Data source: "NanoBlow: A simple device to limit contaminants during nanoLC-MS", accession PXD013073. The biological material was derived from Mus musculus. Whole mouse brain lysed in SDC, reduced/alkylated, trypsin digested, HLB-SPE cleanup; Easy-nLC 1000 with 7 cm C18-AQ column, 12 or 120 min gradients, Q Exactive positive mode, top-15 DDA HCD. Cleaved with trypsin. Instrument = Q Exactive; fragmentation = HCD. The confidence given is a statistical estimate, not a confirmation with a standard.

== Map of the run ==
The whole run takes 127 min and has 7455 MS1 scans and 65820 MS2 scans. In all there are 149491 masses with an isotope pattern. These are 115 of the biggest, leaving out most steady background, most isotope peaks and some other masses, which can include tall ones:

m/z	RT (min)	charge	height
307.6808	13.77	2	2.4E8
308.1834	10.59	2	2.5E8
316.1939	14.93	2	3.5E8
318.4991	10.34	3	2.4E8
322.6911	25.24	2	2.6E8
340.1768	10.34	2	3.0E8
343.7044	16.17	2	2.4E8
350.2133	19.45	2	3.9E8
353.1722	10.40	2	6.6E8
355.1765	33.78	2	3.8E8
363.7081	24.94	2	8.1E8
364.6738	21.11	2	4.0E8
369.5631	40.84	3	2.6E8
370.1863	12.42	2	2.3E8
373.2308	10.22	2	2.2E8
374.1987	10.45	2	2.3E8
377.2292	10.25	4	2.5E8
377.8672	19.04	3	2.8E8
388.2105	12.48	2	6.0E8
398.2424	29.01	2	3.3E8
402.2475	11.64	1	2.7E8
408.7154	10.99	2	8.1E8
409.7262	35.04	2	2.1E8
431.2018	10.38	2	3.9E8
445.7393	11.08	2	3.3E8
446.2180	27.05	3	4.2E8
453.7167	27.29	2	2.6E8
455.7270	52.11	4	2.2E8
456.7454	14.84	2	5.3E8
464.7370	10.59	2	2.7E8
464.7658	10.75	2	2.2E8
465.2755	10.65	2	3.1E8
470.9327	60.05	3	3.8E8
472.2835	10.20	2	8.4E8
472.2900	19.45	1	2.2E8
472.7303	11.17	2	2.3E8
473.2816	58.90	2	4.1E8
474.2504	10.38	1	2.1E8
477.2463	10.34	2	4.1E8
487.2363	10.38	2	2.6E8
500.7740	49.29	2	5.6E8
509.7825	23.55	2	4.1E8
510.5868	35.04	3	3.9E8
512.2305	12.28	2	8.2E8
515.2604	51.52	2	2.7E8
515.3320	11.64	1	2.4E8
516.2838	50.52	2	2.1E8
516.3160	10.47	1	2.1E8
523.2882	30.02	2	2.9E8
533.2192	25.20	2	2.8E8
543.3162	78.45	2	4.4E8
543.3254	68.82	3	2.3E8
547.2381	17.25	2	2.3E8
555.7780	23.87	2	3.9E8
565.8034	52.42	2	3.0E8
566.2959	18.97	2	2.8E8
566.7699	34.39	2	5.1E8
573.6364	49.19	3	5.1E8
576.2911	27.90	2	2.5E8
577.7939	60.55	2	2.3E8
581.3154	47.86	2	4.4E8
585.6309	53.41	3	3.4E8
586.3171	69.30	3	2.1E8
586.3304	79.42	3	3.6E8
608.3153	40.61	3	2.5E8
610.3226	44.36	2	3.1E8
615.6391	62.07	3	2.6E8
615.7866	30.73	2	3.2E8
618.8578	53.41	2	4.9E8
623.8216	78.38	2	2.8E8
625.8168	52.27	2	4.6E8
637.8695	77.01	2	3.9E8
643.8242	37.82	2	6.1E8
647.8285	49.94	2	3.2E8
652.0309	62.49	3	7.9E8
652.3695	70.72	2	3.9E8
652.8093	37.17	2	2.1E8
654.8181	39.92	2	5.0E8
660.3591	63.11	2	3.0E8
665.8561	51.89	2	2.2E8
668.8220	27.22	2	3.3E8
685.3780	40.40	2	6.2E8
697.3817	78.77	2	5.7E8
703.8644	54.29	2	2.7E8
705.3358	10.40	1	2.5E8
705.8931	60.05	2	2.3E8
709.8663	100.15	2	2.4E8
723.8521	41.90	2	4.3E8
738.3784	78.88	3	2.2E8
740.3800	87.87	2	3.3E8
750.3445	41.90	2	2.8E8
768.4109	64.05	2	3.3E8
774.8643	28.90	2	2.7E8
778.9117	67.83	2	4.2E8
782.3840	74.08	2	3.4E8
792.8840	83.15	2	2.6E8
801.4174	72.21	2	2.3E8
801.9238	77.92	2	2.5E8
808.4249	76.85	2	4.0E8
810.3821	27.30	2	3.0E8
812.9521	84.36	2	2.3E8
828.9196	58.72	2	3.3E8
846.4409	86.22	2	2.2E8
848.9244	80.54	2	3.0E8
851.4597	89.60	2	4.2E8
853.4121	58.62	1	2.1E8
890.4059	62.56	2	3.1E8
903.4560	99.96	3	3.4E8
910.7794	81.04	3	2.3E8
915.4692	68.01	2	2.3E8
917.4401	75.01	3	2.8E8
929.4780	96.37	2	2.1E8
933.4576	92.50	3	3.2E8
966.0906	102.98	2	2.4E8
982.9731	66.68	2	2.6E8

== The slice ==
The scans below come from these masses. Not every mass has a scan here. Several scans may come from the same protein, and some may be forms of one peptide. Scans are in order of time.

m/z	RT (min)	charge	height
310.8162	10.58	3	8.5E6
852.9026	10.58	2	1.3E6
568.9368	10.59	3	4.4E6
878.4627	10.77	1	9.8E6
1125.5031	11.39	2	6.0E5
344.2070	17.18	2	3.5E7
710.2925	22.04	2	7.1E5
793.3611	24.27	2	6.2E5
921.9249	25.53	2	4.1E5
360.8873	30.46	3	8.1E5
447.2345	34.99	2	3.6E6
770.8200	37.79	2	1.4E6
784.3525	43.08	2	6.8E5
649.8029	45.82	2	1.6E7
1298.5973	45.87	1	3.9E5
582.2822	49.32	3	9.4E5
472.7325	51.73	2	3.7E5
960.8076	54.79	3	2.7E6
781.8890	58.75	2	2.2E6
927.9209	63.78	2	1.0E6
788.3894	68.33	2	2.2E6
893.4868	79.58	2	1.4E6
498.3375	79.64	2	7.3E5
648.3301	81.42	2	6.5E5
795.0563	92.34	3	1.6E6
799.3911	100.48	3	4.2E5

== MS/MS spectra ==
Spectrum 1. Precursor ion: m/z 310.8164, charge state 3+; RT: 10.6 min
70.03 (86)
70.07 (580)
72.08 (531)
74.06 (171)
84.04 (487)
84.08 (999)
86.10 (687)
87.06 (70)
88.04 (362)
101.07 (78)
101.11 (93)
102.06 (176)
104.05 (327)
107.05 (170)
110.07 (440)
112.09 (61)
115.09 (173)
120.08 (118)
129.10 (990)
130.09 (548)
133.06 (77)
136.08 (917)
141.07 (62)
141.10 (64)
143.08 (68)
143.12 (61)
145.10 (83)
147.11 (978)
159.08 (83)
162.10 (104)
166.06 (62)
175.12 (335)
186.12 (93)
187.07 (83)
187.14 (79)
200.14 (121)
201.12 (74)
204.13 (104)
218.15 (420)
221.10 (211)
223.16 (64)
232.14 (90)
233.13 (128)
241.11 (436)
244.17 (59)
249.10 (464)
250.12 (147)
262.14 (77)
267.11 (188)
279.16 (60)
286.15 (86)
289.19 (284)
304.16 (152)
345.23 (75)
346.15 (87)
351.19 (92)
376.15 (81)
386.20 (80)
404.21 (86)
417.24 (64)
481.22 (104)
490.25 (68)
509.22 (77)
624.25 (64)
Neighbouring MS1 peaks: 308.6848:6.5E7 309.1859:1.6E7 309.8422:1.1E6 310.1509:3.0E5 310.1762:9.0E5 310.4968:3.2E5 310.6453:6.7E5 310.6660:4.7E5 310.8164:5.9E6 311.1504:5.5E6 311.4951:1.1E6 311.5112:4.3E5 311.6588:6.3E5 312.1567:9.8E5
Fragment ions: y1 = 147.11 | y1^2+ = 74.06 | y2 = 218.15 | y3 = 289.19 | y3^2+ = 145.10 | b2 = 267.11 | y1-18 = 129.10 | y1-17 = 130.09 | y2-18 = 200.14 | y2-17 = 201.12 | y4-18 = 386.20 | b2-18 = 249.10 | b3-18 = 346.15 | b4-18 = 509.22 | b5-18 = 624.25 | a1 = 102.06 | int. PYD = 376.15 | P immonium = 70.07 | E-18 immonium = 84.04 | K-17 immonium = 84.08 | D immonium = 88.04 | K immonium = 101.11 | H immonium = 110.07 | Y immonium = 136.08
Candidate sequences:
- EHPYDAAK (0.99)
Source protein: V-type proton ATPase subunit F (Atp6v1f, Q9D1K2)

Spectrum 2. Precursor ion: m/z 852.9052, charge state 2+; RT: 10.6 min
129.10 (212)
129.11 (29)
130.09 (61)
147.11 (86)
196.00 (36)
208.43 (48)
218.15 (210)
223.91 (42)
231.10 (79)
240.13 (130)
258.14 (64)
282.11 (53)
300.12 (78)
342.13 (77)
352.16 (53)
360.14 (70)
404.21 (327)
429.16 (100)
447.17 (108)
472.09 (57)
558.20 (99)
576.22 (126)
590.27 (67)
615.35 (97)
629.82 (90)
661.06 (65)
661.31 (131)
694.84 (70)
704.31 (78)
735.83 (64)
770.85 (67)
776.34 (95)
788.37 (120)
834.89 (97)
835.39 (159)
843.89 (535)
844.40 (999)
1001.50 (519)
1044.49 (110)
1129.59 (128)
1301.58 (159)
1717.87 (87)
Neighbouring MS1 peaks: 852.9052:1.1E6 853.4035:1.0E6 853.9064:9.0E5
Fragment ions: y1 = 147.11 | y2 = 218.15 | y4 = 404.21 | y6 = 590.27 | y7 = 661.31 | y8 = 776.34 | y10 = 1001.50 | y11 = 1129.59 | y12^2+ = 629.82 | y15^2+ = 788.37 | b4 = 447.17 | b5 = 576.22 | b6 = 704.31 | b9 = 1044.49 | b12 = 1301.58 | y1-18 = 129.10 | y1-17 = 130.09 | b3-18 = 300.12 | b4-18 = 429.16 | b5-18 = 558.20 | b15-18^2+ = 770.85 | prec-18^2+ = 843.89 | prec-17^2+ = 844.40 | int. TE = 231.10 | int. EK-18 = 240.13 | int. EK = 258.14
Candidate sequences:
- ESTEEKPKDAADGEAK (0.99)
Source protein: Brain acid soluble protein 1 (Basp1, Q91XV3)

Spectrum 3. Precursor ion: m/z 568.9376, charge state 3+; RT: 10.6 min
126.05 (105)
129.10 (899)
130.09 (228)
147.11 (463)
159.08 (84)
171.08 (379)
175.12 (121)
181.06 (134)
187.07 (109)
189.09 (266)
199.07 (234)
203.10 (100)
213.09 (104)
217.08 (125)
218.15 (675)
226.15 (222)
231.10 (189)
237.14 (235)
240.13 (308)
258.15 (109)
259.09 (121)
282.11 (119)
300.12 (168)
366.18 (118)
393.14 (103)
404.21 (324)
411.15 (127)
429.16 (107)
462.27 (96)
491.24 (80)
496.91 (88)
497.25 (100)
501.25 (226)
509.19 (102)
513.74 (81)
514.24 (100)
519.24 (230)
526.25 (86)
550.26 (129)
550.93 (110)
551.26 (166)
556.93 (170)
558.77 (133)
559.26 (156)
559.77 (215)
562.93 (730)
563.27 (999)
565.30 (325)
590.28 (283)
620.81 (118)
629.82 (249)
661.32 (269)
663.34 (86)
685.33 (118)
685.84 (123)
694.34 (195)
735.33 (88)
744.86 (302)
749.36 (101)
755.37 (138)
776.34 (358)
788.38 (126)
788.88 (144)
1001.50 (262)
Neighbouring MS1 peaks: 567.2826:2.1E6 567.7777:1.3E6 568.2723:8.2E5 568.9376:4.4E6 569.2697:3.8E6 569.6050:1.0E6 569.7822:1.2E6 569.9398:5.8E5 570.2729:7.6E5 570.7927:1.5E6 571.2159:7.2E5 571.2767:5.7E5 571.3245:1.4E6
Same neutral mass as scan 2, in a different charge state and at about the same time. The peaks in common include that scan's y2, y4, y6, y7, y8, y10, y12^2+ and y15^2+.
Fragment ions: y1 = 147.11 | y2 = 218.15 | y4 = 404.21 | y5 = 519.24 | y6 = 590.28 | y7 = 661.32 | y8 = 776.34 | y10 = 1001.50 | y10^2+ = 501.25 | y11^2+ = 565.30 | y12^2+ = 629.82 | y13^2+ = 694.34 | y14^2+ = 744.86 | y14^3+ = 496.91 | y15^2+ = 788.38 | b2 = 217.08 | y1-18 = 129.10 | y1-17 = 130.09 | y12-18^2+ = 620.81 | y13-18^2+ = 685.33 | b2-18 = 199.07 | b3-18 = 300.12 | b4-18 = 429.16 | b9-18^2+ = 513.74 | b14-18^2+ = 735.33 | a2 = 189.09 | prec-18^3+ = 562.93 | prec-17^3+ = 563.27 | int. DA-28 = 159.08 | int. DA = 187.07 | int. TE-28 = 203.10 | int. TE-18 = 213.09 | int. KP = 226.15 | int. TE = 231.10 | int. EK-18 = 240.13 | int. EK = 258.15 | int. EE = 259.09 | y14^3+ isotope = 497.25 | b9-18^2+ isotope = 514.24 | y13-18^2+ isotope = 685.84 | y15^2+ isotope = 788.88
Candidate sequences:
- ESTEEKPKDAADGEAK (0.99)
Source protein: Brain acid soluble protein 1 (Basp1, Q91XV3)

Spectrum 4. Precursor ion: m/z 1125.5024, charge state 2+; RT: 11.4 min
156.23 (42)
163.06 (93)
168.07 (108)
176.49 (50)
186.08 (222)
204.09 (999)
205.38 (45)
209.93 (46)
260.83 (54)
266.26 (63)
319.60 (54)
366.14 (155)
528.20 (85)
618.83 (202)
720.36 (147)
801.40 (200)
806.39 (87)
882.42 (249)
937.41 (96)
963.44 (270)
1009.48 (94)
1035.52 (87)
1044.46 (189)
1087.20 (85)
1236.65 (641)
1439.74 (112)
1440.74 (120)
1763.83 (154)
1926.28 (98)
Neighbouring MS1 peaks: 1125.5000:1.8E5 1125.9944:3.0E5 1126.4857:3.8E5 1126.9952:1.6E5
Fragment ions: nothing assigned
Candidate sequences: no peptide assigned

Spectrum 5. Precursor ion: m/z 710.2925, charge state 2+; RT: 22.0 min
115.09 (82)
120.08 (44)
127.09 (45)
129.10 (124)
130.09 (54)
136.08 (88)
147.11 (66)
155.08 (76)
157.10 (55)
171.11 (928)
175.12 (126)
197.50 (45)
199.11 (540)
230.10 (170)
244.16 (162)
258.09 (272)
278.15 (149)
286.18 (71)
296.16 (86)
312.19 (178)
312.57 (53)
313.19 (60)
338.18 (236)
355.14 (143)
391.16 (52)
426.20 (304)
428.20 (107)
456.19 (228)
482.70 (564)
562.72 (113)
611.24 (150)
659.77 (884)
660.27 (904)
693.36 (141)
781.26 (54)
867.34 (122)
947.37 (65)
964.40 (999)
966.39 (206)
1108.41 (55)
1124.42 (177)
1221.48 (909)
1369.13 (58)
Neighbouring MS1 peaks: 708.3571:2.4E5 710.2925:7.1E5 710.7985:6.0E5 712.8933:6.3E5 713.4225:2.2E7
Fragment ions: y1 = 175.12 | y7 = 867.34 | y8 = 964.40 | y8^2+ = 482.70 | y9 = 1124.42 | y9^2+ = 562.72 | y10 = 1221.48 | y10^2+ = 611.24 | y11^2+ = 659.77 | b2 = 199.11 | b3 = 296.16 | b4 = 456.19 | y8-17 = 947.37 | b3-18 = 278.15 | b9-18 = 966.39 | a2 = 171.11 | a4 = 428.20 | int. PC(cam)-28 = 230.10 | int. PC(cam) = 258.09 | int. PPC(cam) = 355.14 | y11^2+ isotope = 660.27
Candidate sequences:
- TPPC(cam)PPSC(cam)SC(cam)TR (0.99)
Source protein: Leucine-rich repeat LGI family member 3 (Lgi3, Q8K406)

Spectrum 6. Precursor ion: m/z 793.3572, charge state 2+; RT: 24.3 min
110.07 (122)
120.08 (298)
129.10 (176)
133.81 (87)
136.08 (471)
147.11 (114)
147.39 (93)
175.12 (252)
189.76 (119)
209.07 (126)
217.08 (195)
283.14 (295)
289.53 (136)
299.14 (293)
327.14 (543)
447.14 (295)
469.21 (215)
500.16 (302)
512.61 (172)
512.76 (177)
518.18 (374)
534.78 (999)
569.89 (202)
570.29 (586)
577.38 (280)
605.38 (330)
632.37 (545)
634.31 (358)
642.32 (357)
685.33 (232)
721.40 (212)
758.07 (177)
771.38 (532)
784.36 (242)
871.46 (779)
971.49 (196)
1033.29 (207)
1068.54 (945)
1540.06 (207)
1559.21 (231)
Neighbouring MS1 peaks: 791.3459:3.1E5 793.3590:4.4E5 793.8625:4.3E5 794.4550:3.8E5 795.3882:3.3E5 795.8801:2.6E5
Fragment ions: y1 = 175.12 | y7 = 771.38 | y9 = 971.49 | y10 = 1068.54 | y10^2+ = 534.78 | y11^2+ = 570.29 | y13^2+ = 685.33 | b2 = 217.08 | b4 = 447.14 | b5 = 518.18 | b5-18 = 500.16 | prec-18^2+ = 784.36 | H immonium = 110.07
Candidate sequences:
- TDDDAPSLHSETAAR (0.99)
Source protein: Metabotropic glutamate receptor 5 (Grm5, Q3UVX5)

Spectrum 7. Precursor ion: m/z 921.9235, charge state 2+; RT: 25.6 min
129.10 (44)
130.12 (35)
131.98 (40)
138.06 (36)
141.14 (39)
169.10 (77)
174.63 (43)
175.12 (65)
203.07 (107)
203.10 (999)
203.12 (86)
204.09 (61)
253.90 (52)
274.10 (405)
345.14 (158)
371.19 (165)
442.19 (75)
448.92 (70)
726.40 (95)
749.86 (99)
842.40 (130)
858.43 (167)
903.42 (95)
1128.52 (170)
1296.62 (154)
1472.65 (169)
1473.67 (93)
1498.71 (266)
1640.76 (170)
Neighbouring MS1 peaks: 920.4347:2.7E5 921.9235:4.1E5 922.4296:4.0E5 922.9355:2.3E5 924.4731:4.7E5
Fragment ions: y2 = 203.10 | y4 = 371.19 | y9 = 842.40 | y16 = 1498.71 | y16^2+ = 749.86 | b2 = 203.07 | b3 = 274.10 | b4 = 345.14 | b5 = 442.19 | b16 = 1472.65 | b18 = 1640.76 | int. AP = 169.10
Candidate sequences:
- SDAAPAASDSKPSSAEPAPS (0.90)
Source protein: Brain acid soluble protein 1 (Basp1, Q91XV3)

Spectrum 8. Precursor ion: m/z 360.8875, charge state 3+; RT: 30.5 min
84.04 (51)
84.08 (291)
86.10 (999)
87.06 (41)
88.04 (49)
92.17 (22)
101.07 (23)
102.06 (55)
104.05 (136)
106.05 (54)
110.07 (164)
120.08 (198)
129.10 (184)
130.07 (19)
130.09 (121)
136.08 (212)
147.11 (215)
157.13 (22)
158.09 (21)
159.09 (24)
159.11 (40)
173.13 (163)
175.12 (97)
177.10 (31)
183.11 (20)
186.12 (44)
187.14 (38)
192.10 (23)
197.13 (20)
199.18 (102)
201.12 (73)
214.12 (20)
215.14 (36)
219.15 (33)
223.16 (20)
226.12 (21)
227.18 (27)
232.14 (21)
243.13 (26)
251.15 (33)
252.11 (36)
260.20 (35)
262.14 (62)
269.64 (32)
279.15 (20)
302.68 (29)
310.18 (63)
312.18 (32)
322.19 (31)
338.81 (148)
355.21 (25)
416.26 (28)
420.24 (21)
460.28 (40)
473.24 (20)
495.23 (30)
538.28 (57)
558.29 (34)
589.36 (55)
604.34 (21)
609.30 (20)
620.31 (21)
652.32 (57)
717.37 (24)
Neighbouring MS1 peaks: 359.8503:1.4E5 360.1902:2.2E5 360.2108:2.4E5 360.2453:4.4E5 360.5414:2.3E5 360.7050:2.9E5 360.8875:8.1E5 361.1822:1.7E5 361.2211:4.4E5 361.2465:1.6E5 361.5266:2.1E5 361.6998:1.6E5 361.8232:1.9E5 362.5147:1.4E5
Fragment ions: y1 = 147.11 | y2 = 262.14 | y4 = 460.28 | y7^2+ = 420.24 | y1-18 = 129.10 | y1-17 = 130.09 | b5-17 = 604.34 | b5-17^2+ = 302.68 | prec-17^3+ = 355.21 | E-18 immonium = 84.04 | K-17 immonium = 84.08 | L/I immonium = 86.10 | D immonium = 88.04 | E immonium = 102.06 | H immonium = 110.07
Candidate sequences:
- KIHLEVVDK (0.95)
Source protein: Sodium channel regulatory subunit beta-1 (Scn1b, P97952)

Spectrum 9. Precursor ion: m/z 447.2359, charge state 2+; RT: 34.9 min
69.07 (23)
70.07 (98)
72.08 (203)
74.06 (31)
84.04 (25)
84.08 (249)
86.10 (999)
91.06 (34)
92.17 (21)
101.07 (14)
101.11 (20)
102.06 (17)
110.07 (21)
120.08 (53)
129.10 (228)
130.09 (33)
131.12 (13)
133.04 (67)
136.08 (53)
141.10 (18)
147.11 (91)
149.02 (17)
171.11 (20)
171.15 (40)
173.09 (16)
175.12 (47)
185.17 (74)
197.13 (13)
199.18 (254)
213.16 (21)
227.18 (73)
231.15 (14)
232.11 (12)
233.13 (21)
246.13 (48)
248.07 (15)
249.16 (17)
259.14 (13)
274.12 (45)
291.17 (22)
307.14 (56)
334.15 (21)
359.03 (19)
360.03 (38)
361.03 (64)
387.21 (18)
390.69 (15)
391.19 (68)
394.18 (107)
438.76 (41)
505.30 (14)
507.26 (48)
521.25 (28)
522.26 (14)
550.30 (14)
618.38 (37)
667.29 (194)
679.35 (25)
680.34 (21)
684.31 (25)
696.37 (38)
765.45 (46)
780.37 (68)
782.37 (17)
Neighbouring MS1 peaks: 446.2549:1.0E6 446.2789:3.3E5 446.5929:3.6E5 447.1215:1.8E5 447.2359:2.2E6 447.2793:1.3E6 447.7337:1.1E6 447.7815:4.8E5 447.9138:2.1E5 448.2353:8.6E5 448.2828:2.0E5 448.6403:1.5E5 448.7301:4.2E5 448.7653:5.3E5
Fragment ions: y1 = 147.11 | y2 = 307.14 | y3 = 394.18 | y4 = 507.26 | y5 = 667.29 | y5^2+ = 334.15 | y6 = 780.37 | y6^2+ = 390.69 | b2 = 227.18 | b3 = 387.21 | y1-18 = 129.10 | y1-17 = 130.09 | a2 = 199.18 | int. LC(cam)-28 = 246.13 | int. SC(cam) = 248.07 | int. LC(cam) = 274.12 | K-17 immonium = 84.08 | L/I immonium = 86.10 | K immonium = 101.11 | C(cam) immonium = 133.04
Candidate sequences:
- ILC(cam)ISC(cam)K (0.99)
Source protein: Sodium channel regulatory subunit beta-1 (Scn1b, P97952)

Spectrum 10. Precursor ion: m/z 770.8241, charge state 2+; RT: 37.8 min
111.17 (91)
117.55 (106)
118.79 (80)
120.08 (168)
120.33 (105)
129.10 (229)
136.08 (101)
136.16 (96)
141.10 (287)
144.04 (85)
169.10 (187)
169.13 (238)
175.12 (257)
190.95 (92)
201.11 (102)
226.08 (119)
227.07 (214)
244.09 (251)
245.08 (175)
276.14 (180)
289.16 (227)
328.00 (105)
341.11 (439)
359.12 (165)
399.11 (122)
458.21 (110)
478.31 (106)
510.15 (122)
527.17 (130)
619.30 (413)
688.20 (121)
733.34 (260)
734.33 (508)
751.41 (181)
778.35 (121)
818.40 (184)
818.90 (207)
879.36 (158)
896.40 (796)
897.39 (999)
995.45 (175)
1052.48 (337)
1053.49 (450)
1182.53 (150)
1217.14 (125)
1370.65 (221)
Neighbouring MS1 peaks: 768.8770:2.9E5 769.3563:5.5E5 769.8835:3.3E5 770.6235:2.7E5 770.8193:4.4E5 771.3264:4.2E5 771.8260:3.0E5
Fragment ions: y1 = 175.12 | y3 = 289.16 | y6 = 619.30 | y7 = 734.33 | y8 = 897.39 | y10 = 1053.49 | y11 = 1182.53 | b2 = 245.08 | b3 = 359.12 | y4-17 = 458.21 | y8-18 = 879.36 | b2-18 = 227.07 | b3-18 = 341.11 | b5-18 = 527.17 | int. NE-18 = 226.08 | int. NE = 244.09 | Y immonium = 136.08
Candidate sequences:
- EDNEGVYN(deam)GSWGGR (0.98)
Source protein: Alpha-aminoadipic semialdehyde dehydrogenase (Aldh7a1, Q9DBF1)

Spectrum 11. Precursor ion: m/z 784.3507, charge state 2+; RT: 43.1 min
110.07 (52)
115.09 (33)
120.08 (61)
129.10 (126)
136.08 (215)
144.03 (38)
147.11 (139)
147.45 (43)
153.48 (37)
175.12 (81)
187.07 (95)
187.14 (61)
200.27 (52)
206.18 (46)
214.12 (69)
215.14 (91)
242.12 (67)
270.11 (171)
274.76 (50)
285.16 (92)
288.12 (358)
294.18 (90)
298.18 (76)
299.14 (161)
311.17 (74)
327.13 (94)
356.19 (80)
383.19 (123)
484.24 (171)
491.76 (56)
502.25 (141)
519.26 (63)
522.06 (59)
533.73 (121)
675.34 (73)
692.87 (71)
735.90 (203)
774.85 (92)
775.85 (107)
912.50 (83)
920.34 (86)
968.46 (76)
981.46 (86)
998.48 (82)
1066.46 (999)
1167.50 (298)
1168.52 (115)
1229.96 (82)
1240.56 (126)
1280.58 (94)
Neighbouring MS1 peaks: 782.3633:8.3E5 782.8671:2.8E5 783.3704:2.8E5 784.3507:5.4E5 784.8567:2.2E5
Fragment ions: y1 = 147.11 | y2 = 294.18 | y8 = 1066.46 | y8^2+ = 533.73 | y9 = 1167.50 | y10 = 1280.58 | b2 = 187.07 | b3 = 288.12 | b5 = 502.25 | y1-18 = 129.10 | b3-18 = 270.11 | b4-18 = 383.19 | b5-18 = 484.24 | int. TL-28 = 187.14 | int. TL = 215.14 | F immonium = 120.08
Candidate sequences:
- ADTLTPEEC(cam)Q(deam)QFK (0.50)
- ADTLTPEEC(cam)QQ(deam)FK (0.45)
Source protein: Septin-7 (Septin7, O55131)

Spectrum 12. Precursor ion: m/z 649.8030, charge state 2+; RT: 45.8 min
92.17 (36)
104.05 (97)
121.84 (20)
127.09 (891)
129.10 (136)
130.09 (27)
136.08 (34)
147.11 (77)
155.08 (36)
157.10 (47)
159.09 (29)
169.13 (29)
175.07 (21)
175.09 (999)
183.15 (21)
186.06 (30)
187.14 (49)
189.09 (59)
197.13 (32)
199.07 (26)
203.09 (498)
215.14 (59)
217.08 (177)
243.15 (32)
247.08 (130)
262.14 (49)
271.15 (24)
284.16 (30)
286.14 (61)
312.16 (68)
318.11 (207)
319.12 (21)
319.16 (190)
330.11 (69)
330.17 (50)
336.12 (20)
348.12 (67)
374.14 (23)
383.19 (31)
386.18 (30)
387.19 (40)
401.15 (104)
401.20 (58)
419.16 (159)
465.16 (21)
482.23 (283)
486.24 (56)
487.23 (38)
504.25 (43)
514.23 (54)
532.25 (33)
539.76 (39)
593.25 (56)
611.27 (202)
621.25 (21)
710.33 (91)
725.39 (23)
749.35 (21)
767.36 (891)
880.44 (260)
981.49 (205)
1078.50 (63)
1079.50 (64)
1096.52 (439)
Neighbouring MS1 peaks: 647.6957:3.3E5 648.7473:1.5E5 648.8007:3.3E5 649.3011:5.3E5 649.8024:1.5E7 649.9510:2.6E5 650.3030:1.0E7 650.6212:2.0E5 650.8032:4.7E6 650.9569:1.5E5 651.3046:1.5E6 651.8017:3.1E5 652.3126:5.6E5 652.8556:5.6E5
Fragment ions: y1 = 147.11 | y2 = 262.14 | y3 = 319.16 | y4 = 482.23 | y5 = 611.27 | y6 = 710.33 | y7 = 767.36 | y8 = 880.44 | y9 = 981.49 | y10 = 1096.52 | b2 = 203.09 | b3 = 318.11 | b4 = 419.16 | b5 = 532.25 | y1-18 = 129.10 | y1-17 = 130.09 | y5-18 = 593.25 | y7-18 = 749.35 | y10-18 = 1078.50 | y10-18^2+ = 539.76 | b4-18 = 401.15 | b5-18 = 514.23 | a2 = 175.09 | a5 = 504.25 | int. GV = 157.10 | int. TL-28 = 187.14 | int. DT-28 = 189.09 | int. TL-18 = 197.13 | int. DT-18 = 199.07 | int. TL = 215.14 | int. DT = 217.08 | int. MD = 247.08 | int. GVE = 286.14 | int. DTL-18 = 312.16 | int. MDT-18 = 330.11 | int. DTL = 330.17 | int. YGD = 336.12 | int. MDT = 348.12 | int. DTLG = 387.19 | int. EYGD = 465.16 | M immonium = 104.05 | Y immonium = 136.08 | y10-18 isotope = 1079.50
Candidate sequences:
- AMDTLGVEYGDK (0.99)
Source protein: Guanine nucleotide-binding protein G(o) subunit alpha (Gnao1, P18872)

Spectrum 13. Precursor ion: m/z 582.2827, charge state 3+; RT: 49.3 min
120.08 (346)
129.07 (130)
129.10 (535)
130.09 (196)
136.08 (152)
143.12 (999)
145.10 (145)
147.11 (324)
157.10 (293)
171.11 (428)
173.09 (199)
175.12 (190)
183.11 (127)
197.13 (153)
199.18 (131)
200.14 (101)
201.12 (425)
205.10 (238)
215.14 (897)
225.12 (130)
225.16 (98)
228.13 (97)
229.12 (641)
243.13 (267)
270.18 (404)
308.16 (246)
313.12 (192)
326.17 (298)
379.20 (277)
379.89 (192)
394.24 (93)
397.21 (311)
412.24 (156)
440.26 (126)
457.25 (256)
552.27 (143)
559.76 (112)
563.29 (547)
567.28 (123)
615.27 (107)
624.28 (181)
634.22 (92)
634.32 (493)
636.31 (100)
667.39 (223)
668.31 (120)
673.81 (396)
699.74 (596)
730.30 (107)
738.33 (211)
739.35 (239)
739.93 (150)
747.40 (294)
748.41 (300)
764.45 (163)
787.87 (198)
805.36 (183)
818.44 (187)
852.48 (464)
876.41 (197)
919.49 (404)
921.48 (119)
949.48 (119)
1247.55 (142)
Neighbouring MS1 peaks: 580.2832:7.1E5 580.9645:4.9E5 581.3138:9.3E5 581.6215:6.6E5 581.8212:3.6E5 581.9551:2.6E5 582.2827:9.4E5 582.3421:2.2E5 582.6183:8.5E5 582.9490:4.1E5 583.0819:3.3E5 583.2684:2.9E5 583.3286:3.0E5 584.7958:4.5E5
Fragment ions: y1 = 147.11 | y3^2+ = 197.13 | y5 = 668.31 | y6 = 805.36 | y7 = 876.41 | y9^2+ = 559.76 | y10 = 1247.55 | y10^2+ = 624.28 | y11^2+ = 673.81 | y12^2+ = 738.33 | y13^2+ = 787.87 | b2 = 171.11 | b3 = 270.18 | y1-18 = 129.10 | y1-17 = 130.09 | y10-18^2+ = 615.27 | a2 = 143.12 | F immonium = 120.08
Candidate sequences:
- GIVEVENQAHC(cam)DFVK (0.99)
Source protein: Septin-5 (Septin5, Q9Z2Q6)

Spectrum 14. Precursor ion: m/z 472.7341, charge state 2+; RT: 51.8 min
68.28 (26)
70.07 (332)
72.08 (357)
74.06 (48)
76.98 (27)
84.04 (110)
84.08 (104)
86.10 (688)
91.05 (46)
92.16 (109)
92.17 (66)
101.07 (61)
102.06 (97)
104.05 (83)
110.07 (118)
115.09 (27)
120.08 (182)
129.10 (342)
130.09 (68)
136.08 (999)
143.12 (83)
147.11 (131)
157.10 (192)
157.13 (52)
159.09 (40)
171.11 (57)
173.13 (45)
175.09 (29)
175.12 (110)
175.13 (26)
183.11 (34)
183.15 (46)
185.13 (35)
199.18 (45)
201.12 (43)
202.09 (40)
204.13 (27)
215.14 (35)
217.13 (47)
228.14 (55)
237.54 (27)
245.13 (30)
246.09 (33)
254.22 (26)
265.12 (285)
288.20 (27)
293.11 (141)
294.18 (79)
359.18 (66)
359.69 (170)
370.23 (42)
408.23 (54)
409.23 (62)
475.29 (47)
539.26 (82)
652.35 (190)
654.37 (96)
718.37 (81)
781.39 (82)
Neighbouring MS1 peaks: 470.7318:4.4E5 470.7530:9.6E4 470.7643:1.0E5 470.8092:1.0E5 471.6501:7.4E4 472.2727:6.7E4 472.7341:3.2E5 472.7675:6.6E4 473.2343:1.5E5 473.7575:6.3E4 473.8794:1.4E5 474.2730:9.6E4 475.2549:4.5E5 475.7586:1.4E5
Fragment ions: y1 = 147.11 | y2 = 294.18 | y3 = 408.23 | y4 = 539.26 | y5 = 652.35 | y6 = 781.39 | b2 = 293.11 | y1-18 = 129.10 | y1-17 = 130.09 | a2 = 265.12 | int. IM = 245.13 | int. MN = 246.09 | int. IMN = 359.18 | E-18 immonium = 84.04 | K-17 immonium = 84.08 | L/I immonium = 86.10 | E immonium = 102.06 | M immonium = 104.05 | F immonium = 120.08 | Y immonium = 136.08
Candidate sequences:
- YEIMNFK (0.99)
Source protein: Metabotropic glutamate receptor 5 (Grm5, Q3UVX5)

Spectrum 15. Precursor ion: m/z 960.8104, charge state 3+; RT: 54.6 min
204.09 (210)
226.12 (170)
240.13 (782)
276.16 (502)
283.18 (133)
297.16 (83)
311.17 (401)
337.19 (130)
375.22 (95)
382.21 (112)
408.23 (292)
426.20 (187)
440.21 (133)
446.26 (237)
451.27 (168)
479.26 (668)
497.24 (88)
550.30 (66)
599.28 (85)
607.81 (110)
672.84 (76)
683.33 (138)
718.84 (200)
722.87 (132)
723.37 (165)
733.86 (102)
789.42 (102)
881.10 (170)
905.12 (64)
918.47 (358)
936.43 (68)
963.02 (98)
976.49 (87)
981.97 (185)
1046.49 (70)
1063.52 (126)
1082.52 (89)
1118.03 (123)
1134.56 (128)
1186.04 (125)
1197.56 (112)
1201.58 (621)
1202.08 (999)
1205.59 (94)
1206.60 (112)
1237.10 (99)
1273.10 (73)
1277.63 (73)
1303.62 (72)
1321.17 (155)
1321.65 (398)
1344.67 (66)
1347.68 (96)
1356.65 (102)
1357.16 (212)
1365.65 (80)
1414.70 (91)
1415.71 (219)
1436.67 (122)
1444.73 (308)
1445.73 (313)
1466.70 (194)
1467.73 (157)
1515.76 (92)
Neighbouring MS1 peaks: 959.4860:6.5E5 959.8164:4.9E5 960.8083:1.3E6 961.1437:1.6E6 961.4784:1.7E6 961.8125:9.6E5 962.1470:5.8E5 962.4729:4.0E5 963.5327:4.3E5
Fragment ions: y2 = 276.16 | y3 = 375.22 | y4 = 446.26 | y9 = 976.49 | y10 = 1063.52 | y11 = 1134.56 | y12 = 1205.59 | y14 = 1347.68 | y15 = 1444.73 | y15^2+ = 722.87 | y16 = 1515.76 | y20^2+ = 981.97 | y21^2+ = 1046.49 | y25^2+ = 1201.58 | y26^2+ = 1237.10 | y28^2+ = 1321.17 | y28^3+ = 881.10 | y29^2+ = 1356.65 | b3 = 240.13 | b4 = 337.19 | b5 = 408.23 | b6 = 479.26 | b10 = 789.42 | b11 = 918.47 | b15 = 1365.65 | b16 = 1436.67 | a6 = 451.27 | int. PQ = 226.12 | int. PQA = 297.16 | int. APAA = 311.17 | int. PAAAA = 382.21 | int. AEPQ = 426.20 | int. PAAAE = 440.21 | y15^2+ isotope = 723.37 | y25^2+ isotope = 1202.08 | y12 isotope = 1206.60 | y29^2+ isotope = 1357.16 | y15 isotope = 1445.73
Candidate sequences:
- APAPAAPAAAEPQAEAPAAAASSEQSVAVKE with a sodium ion in place of a proton (+21.982 Da) (unlocalised) (0.90)
Source protein: Brain acid soluble protein 1 (Basp1, Q91XV3)

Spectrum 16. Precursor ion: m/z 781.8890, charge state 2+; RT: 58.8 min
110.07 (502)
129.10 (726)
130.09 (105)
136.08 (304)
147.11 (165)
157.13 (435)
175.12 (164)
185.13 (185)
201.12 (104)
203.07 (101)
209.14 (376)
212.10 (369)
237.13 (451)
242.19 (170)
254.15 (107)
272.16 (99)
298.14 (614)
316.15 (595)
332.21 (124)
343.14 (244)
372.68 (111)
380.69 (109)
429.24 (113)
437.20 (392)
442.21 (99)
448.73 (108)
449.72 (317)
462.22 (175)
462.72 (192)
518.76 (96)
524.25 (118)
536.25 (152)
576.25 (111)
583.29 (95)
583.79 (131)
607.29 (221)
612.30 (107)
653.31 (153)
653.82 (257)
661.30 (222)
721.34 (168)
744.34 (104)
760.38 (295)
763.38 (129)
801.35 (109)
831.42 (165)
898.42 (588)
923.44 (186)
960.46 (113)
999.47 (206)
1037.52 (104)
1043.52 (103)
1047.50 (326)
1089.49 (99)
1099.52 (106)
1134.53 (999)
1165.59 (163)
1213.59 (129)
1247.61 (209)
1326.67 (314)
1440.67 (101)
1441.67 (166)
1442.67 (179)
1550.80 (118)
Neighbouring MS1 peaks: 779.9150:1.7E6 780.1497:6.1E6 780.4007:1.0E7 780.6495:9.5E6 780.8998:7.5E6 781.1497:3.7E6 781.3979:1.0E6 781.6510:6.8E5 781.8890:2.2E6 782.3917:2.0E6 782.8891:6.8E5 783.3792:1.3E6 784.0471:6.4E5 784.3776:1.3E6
Fragment ions: y1 = 175.12 | y7 = 831.42 | y8 = 960.46 | y9 = 1047.50 | y9^2+ = 524.25 | y10 = 1134.53 | y11 = 1247.61 | b2 = 203.07 | b3 = 316.15 | b4 = 429.24 | b3-18 = 298.14
Candidate sequences:
- DSLISSEEEEGLVR (0.99)
Source protein: Metabotropic glutamate receptor 5 (Grm5, Q3UVX5)

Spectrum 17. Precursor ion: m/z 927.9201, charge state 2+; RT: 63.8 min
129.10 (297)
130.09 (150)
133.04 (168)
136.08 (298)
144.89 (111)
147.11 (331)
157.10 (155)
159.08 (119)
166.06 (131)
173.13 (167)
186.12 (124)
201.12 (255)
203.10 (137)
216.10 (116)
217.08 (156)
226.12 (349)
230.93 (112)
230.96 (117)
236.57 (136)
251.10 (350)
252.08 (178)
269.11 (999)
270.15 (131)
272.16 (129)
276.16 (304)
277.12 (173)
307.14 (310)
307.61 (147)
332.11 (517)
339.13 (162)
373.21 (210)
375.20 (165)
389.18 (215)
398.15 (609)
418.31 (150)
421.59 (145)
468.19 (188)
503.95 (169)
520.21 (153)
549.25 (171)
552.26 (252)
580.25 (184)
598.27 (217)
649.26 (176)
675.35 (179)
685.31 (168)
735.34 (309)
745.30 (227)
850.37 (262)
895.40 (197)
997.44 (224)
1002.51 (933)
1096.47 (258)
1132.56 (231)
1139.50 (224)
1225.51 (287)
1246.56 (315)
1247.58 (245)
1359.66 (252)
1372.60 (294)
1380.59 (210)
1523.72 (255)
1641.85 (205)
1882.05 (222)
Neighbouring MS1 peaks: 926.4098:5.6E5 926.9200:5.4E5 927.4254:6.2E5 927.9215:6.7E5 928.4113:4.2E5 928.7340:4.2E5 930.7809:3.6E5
Fragment ions: y1 = 147.11 | y3 = 375.20 | y6 = 735.34 | y7 = 850.37 | y8 = 997.44 | b2 = 269.11 | b3 = 398.15 | b5 = 598.27 | b6 = 745.30 | y1-18 = 129.10 | y1-17 = 130.09 | b5-18 = 580.25 | C(cam) immonium = 133.04
Candidate sequences:
- MHESLM(ox)LFDSIC(cam)NNK (0.99)
Source protein: Guanine nucleotide-binding protein G(o) subunit alpha (Gnao1, P18872)

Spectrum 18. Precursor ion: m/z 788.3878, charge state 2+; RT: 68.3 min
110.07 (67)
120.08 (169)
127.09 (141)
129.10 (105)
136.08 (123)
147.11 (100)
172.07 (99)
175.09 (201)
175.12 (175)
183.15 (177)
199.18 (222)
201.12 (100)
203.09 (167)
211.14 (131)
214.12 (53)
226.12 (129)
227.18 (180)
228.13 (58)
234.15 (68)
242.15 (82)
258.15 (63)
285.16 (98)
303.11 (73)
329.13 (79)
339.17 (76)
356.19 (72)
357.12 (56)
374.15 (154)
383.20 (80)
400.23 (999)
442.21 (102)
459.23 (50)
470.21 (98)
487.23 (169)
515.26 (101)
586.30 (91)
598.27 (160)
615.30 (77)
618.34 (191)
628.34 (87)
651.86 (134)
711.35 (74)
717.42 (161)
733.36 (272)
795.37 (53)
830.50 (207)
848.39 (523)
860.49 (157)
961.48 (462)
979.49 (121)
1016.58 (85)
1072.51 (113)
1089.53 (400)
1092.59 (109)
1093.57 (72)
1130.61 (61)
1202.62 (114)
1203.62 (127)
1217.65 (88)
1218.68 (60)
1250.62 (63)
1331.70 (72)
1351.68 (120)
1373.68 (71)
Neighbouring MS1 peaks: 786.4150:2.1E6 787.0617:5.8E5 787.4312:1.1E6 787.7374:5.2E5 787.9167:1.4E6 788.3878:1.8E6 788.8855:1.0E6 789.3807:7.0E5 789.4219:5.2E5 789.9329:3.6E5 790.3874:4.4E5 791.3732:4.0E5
Fragment ions: y1 = 175.12 | y3 = 400.23 | y4 = 515.26 | y5 = 586.30 | y6 = 733.36 | y7 = 848.39 | y8 = 961.48 | y9 = 1089.53 | y10 = 1202.62 | y12 = 1373.68 | b2 = 203.09 | b4 = 374.15 | b5 = 487.23 | y3-17 = 383.20 | y9-17 = 1072.51 | b4-17 = 357.12 | b5-17 = 470.21 | b6-17 = 598.27 | b7-17 = 711.35 | a2 = 175.09 | int. GN = 172.07 | int. PQ = 226.12 | int. NL = 228.13 | int. LQ = 242.15 | int. GNL = 285.16 | int. MGN = 303.11 | int. NLQ = 356.19 | F immonium = 120.08 | y10 isotope = 1203.62
Candidate sequences:
- AMGNLQIDFADPQR (0.99)
Source protein: Guanine nucleotide-binding protein G(i) subunit alpha-2 (Gnai2, P08752)
Further peaks fit a co-eluting peptide: GSVNSNWIVGATLEK, charge 2, m/z 787.93; its peaks: y1 = 147.11 | y6 = 618.34 | y8 = 830.50 | y9 = 1016.58 | y10 = 1130.61 | y11 = 1217.65 | y12 = 1331.70

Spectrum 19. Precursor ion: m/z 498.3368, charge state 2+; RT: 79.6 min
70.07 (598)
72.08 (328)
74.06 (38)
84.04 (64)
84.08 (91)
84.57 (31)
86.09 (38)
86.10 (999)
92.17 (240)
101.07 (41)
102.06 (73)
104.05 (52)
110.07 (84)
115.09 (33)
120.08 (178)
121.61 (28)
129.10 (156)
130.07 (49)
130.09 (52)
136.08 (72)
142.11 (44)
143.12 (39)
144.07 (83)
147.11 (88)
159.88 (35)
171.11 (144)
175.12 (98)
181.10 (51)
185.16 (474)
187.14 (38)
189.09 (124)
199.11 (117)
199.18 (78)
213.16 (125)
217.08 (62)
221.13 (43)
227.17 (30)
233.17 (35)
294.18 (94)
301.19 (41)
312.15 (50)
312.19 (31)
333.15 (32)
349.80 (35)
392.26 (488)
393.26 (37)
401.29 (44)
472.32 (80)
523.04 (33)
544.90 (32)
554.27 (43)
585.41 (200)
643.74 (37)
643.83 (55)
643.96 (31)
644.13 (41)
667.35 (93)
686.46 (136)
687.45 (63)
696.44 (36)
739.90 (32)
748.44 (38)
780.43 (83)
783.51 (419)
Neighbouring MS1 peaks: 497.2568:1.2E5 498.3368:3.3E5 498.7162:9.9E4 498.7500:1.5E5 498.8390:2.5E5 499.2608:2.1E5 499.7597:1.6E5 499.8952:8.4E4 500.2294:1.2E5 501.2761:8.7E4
Fragment ions: y1 = 175.12 | y3 = 401.29 | y4 = 472.32 | y5 = 585.41 | y6 = 686.46 | y7 = 783.51 | y7^2+ = 392.26 | b2 = 213.16 | a2 = 185.16 | int. PT-28 = 171.11 | int. PT-18 = 181.10 | int. PT = 199.11 | int. LL-28 = 199.18 | int. LL = 227.17 | int. IPT-18 = 294.18 | int. IPT = 312.19 | P immonium = 70.07 | V immonium = 72.08 | T immonium = 74.06 | L/I immonium = 86.10
Candidate sequences:
- VIPTLALLR (0.99)
Source protein: Thioredoxin domain-containing protein 9 (Txndc9, Q9CQ79)

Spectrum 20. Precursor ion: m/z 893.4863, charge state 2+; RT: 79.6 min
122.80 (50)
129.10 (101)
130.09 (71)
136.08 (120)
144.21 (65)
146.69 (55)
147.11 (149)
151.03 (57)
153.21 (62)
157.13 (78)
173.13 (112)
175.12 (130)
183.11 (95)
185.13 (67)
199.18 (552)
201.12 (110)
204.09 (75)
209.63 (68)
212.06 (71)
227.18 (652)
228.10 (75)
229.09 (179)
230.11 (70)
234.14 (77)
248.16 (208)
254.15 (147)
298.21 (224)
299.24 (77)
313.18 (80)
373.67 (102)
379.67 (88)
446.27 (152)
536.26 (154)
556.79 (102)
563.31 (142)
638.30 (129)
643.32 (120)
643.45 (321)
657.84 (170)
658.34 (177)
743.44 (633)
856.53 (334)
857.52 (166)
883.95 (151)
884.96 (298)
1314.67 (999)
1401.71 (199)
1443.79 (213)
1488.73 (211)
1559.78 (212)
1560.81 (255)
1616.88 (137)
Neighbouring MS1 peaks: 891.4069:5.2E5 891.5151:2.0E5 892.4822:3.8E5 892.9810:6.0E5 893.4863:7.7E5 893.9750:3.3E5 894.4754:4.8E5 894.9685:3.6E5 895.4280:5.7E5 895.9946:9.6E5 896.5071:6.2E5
Fragment ions: y1 = 175.12 | y4 = 446.27 | y7 = 743.44 | y8 = 856.53 | y12 = 1314.67 | y12^2+ = 657.84 | y13 = 1401.71 | y14 = 1488.73 | y15 = 1559.78 | b2 = 227.18 | b3 = 298.21 | a2 = 199.18 | prec-17^2+ = 884.96 | int. TV-28 = 173.13 | int. TV-18 = 183.11 | int. TV = 201.12 | y12^2+ isotope = 658.34
Candidate sequences:
- IIASSPDMDLPTVSALR (0.99)
Source protein: Pyrroline-5-carboxylate reductase 2 (Pycr2, Q922Q4)

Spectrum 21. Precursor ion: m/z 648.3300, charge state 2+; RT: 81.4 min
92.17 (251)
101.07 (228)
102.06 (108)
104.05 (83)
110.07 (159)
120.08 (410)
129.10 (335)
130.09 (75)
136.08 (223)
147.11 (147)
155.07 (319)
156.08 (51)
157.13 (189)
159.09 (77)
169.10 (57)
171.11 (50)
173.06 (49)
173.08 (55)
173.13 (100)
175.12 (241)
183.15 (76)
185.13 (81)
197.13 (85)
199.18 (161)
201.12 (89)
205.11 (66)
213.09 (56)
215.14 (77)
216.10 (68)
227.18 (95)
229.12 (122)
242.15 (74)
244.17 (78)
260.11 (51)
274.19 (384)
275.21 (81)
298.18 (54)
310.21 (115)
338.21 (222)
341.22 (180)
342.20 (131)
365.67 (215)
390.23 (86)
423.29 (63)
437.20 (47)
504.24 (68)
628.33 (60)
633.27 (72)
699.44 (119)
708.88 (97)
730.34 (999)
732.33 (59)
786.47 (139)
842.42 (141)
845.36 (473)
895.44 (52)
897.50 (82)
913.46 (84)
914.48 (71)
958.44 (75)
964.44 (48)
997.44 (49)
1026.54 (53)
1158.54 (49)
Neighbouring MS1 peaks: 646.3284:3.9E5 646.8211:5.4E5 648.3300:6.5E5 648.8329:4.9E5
Fragment ions: y1 = 175.12 | y2 = 274.19 | y4 = 504.24 | y6 = 730.34 | y6^2+ = 365.67 | y7 = 845.36 | y8 = 958.44 | b3 = 338.21 | a2 = 197.13 | a3 = 310.21 | int. LID = 342.20 | Q immonium = 101.07 | E immonium = 102.06
Candidate sequences:
- (pyro)-QLLIDPEDDVR (0.99)
Source protein: Cadherin-2 (Cdh2, P15116) (or a close relative)

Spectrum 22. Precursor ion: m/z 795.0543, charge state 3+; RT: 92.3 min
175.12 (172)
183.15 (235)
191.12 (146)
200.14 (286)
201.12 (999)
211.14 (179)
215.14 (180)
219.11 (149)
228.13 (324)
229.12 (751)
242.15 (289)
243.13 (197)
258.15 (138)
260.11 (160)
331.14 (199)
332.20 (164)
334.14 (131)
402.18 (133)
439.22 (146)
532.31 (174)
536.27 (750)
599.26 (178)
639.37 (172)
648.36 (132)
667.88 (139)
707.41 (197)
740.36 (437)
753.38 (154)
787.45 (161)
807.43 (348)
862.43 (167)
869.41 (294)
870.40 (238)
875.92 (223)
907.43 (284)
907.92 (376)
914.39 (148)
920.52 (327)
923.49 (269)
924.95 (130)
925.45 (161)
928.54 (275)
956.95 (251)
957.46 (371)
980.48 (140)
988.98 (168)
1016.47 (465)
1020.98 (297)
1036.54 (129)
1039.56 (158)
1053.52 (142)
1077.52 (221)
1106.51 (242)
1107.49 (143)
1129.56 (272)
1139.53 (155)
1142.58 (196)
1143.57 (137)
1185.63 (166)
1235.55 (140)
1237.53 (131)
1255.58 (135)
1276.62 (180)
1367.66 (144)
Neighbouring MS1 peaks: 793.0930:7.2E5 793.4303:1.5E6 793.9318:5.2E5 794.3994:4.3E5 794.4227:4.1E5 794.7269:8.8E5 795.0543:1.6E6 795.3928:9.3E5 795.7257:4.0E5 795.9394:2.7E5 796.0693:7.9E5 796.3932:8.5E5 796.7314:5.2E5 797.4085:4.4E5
Fragment ions: y3 = 439.22 | y4 = 536.27 | y6 = 740.36 | y7 = 869.41 | y8 = 1016.47 | y9 = 1129.56 | y10 = 1276.62 | y16^2+ = 1020.98 | b2 = 228.13 | b9 = 1106.51 | y2-18 = 258.15 | b10-18 = 1235.55 | a2 = 200.14 | int. FEG = 334.14
Candidate sequences:
- NLNPHWNETFLFEGFPYEK as its M+1 isotope (0.90)

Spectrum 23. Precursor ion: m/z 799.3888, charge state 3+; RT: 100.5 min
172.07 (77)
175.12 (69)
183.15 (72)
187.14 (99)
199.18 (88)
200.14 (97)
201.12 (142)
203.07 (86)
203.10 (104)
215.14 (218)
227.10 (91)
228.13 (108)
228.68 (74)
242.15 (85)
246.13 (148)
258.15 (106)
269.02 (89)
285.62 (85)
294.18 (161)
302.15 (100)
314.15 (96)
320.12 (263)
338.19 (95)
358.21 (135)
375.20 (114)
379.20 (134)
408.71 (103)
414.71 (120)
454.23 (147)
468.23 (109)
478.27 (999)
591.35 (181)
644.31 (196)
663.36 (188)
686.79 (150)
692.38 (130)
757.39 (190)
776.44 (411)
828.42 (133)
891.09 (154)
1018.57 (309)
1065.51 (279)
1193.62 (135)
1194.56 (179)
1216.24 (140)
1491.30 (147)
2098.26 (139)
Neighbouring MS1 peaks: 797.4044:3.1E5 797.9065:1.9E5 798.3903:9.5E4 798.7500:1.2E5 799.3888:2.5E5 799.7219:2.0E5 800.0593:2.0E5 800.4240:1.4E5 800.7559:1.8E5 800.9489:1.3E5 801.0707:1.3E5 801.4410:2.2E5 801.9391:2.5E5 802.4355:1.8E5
Fragment ions: y2 = 294.18 | y4 = 478.27 | y5 = 591.35 | y7 = 776.44 | y9 = 1065.51 | y10 = 1194.56 | b6 = 644.31 | b7 = 757.39 | b8 = 828.42 | int. INF = 375.20
Candidate sequences:
- PGDINFLAC(cam)TLEC(cam)EGQLPSFK (0.90)
Source protein: Proenkephalin-A (Penk, P22005)

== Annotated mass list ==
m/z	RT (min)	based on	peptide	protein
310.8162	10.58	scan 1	EHPYDAAK	Atp6v1f
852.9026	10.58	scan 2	ESTEEKPKDAADGEAK	Basp1
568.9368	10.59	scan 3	ESTEEKPKDAADGEAK	Basp1
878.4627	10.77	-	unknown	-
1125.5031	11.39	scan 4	unknown	-
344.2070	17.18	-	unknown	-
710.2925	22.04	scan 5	TPPC(cam)PPSC(cam)SC(cam)TR	Lgi3
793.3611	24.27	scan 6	TDDDAPSLHSETAAR	Grm5
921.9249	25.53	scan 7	SDAAPAASDSKPSSAEPAPS	Basp1
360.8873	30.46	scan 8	KIHLEVVDK	Scn1b
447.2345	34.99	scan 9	ILC(cam)ISC(cam)K	Scn1b
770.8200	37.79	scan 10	EDNEGVYN(deam)GSWGGR	Aldh7a1
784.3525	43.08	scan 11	ADTLTPEEC(cam)Q(deam)QFK (site uncertain)	Septin7
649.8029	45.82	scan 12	AMDTLGVEYGDK	Gnao1
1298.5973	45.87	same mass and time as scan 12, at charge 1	AMDTLGVEYGDK	Gnao1
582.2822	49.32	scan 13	GIVEVENQAHC(cam)DFVK	Septin5
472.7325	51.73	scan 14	YEIMNFK	Grm5
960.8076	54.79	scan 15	APAPAAPAAAEPQAEAPAAAASSEQSVAVKE with a sodium ion in place of a proton (+21.982 Da); the site is not settled	Basp1
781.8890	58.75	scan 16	DSLISSEEEEGLVR	Grm5
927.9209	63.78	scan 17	MHESLM(ox)LFDSIC(cam)NNK	Gnao1
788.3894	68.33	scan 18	AMGNLQIDFADPQR	Gnai2
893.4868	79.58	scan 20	IIASSPDMDLPTVSALR	Pycr2
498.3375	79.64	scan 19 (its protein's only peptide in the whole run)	VIPTLALLR	Txndc9 (rests on one peptide)
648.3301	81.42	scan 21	(pyro)-QLLIDPEDDVR	Cdh2 (or a close relative)
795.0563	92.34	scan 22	NLNPHWNETFLFEGFPYEK as its M+1 isotope	-
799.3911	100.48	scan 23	PGDINFLAC(cam)TLEC(cam)EGQLPSFK	Penk

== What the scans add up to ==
- Scans 2, 3, 7 and 15: 3 peptides of Brain acid soluble protein 1 (Basp1, Q91XV3). These scans cover residues 53-68, 160-179 and 196-226 of its 226 residues.
- Scans 6, 14 and 16: 3 peptides of Metabotropic glutamate receptor 5 (Grm5, Q3UVX5). These scans cover residues 115-128, 465-471 and 1031-1045 of its 1203 residues.
- Scans 8 and 9: 2 peptides of Sodium channel regulatory subunit beta-1 (Scn1b, P97952). These scans cover residues 38-44 and 141-149 of its 218 residues.
- Scans 12 and 17: 2 peptides of Guanine nucleotide-binding protein G(o) subunit alpha (Gnao1, P18872). These scans cover residues 87-98 and 244-258 of its 354 residues.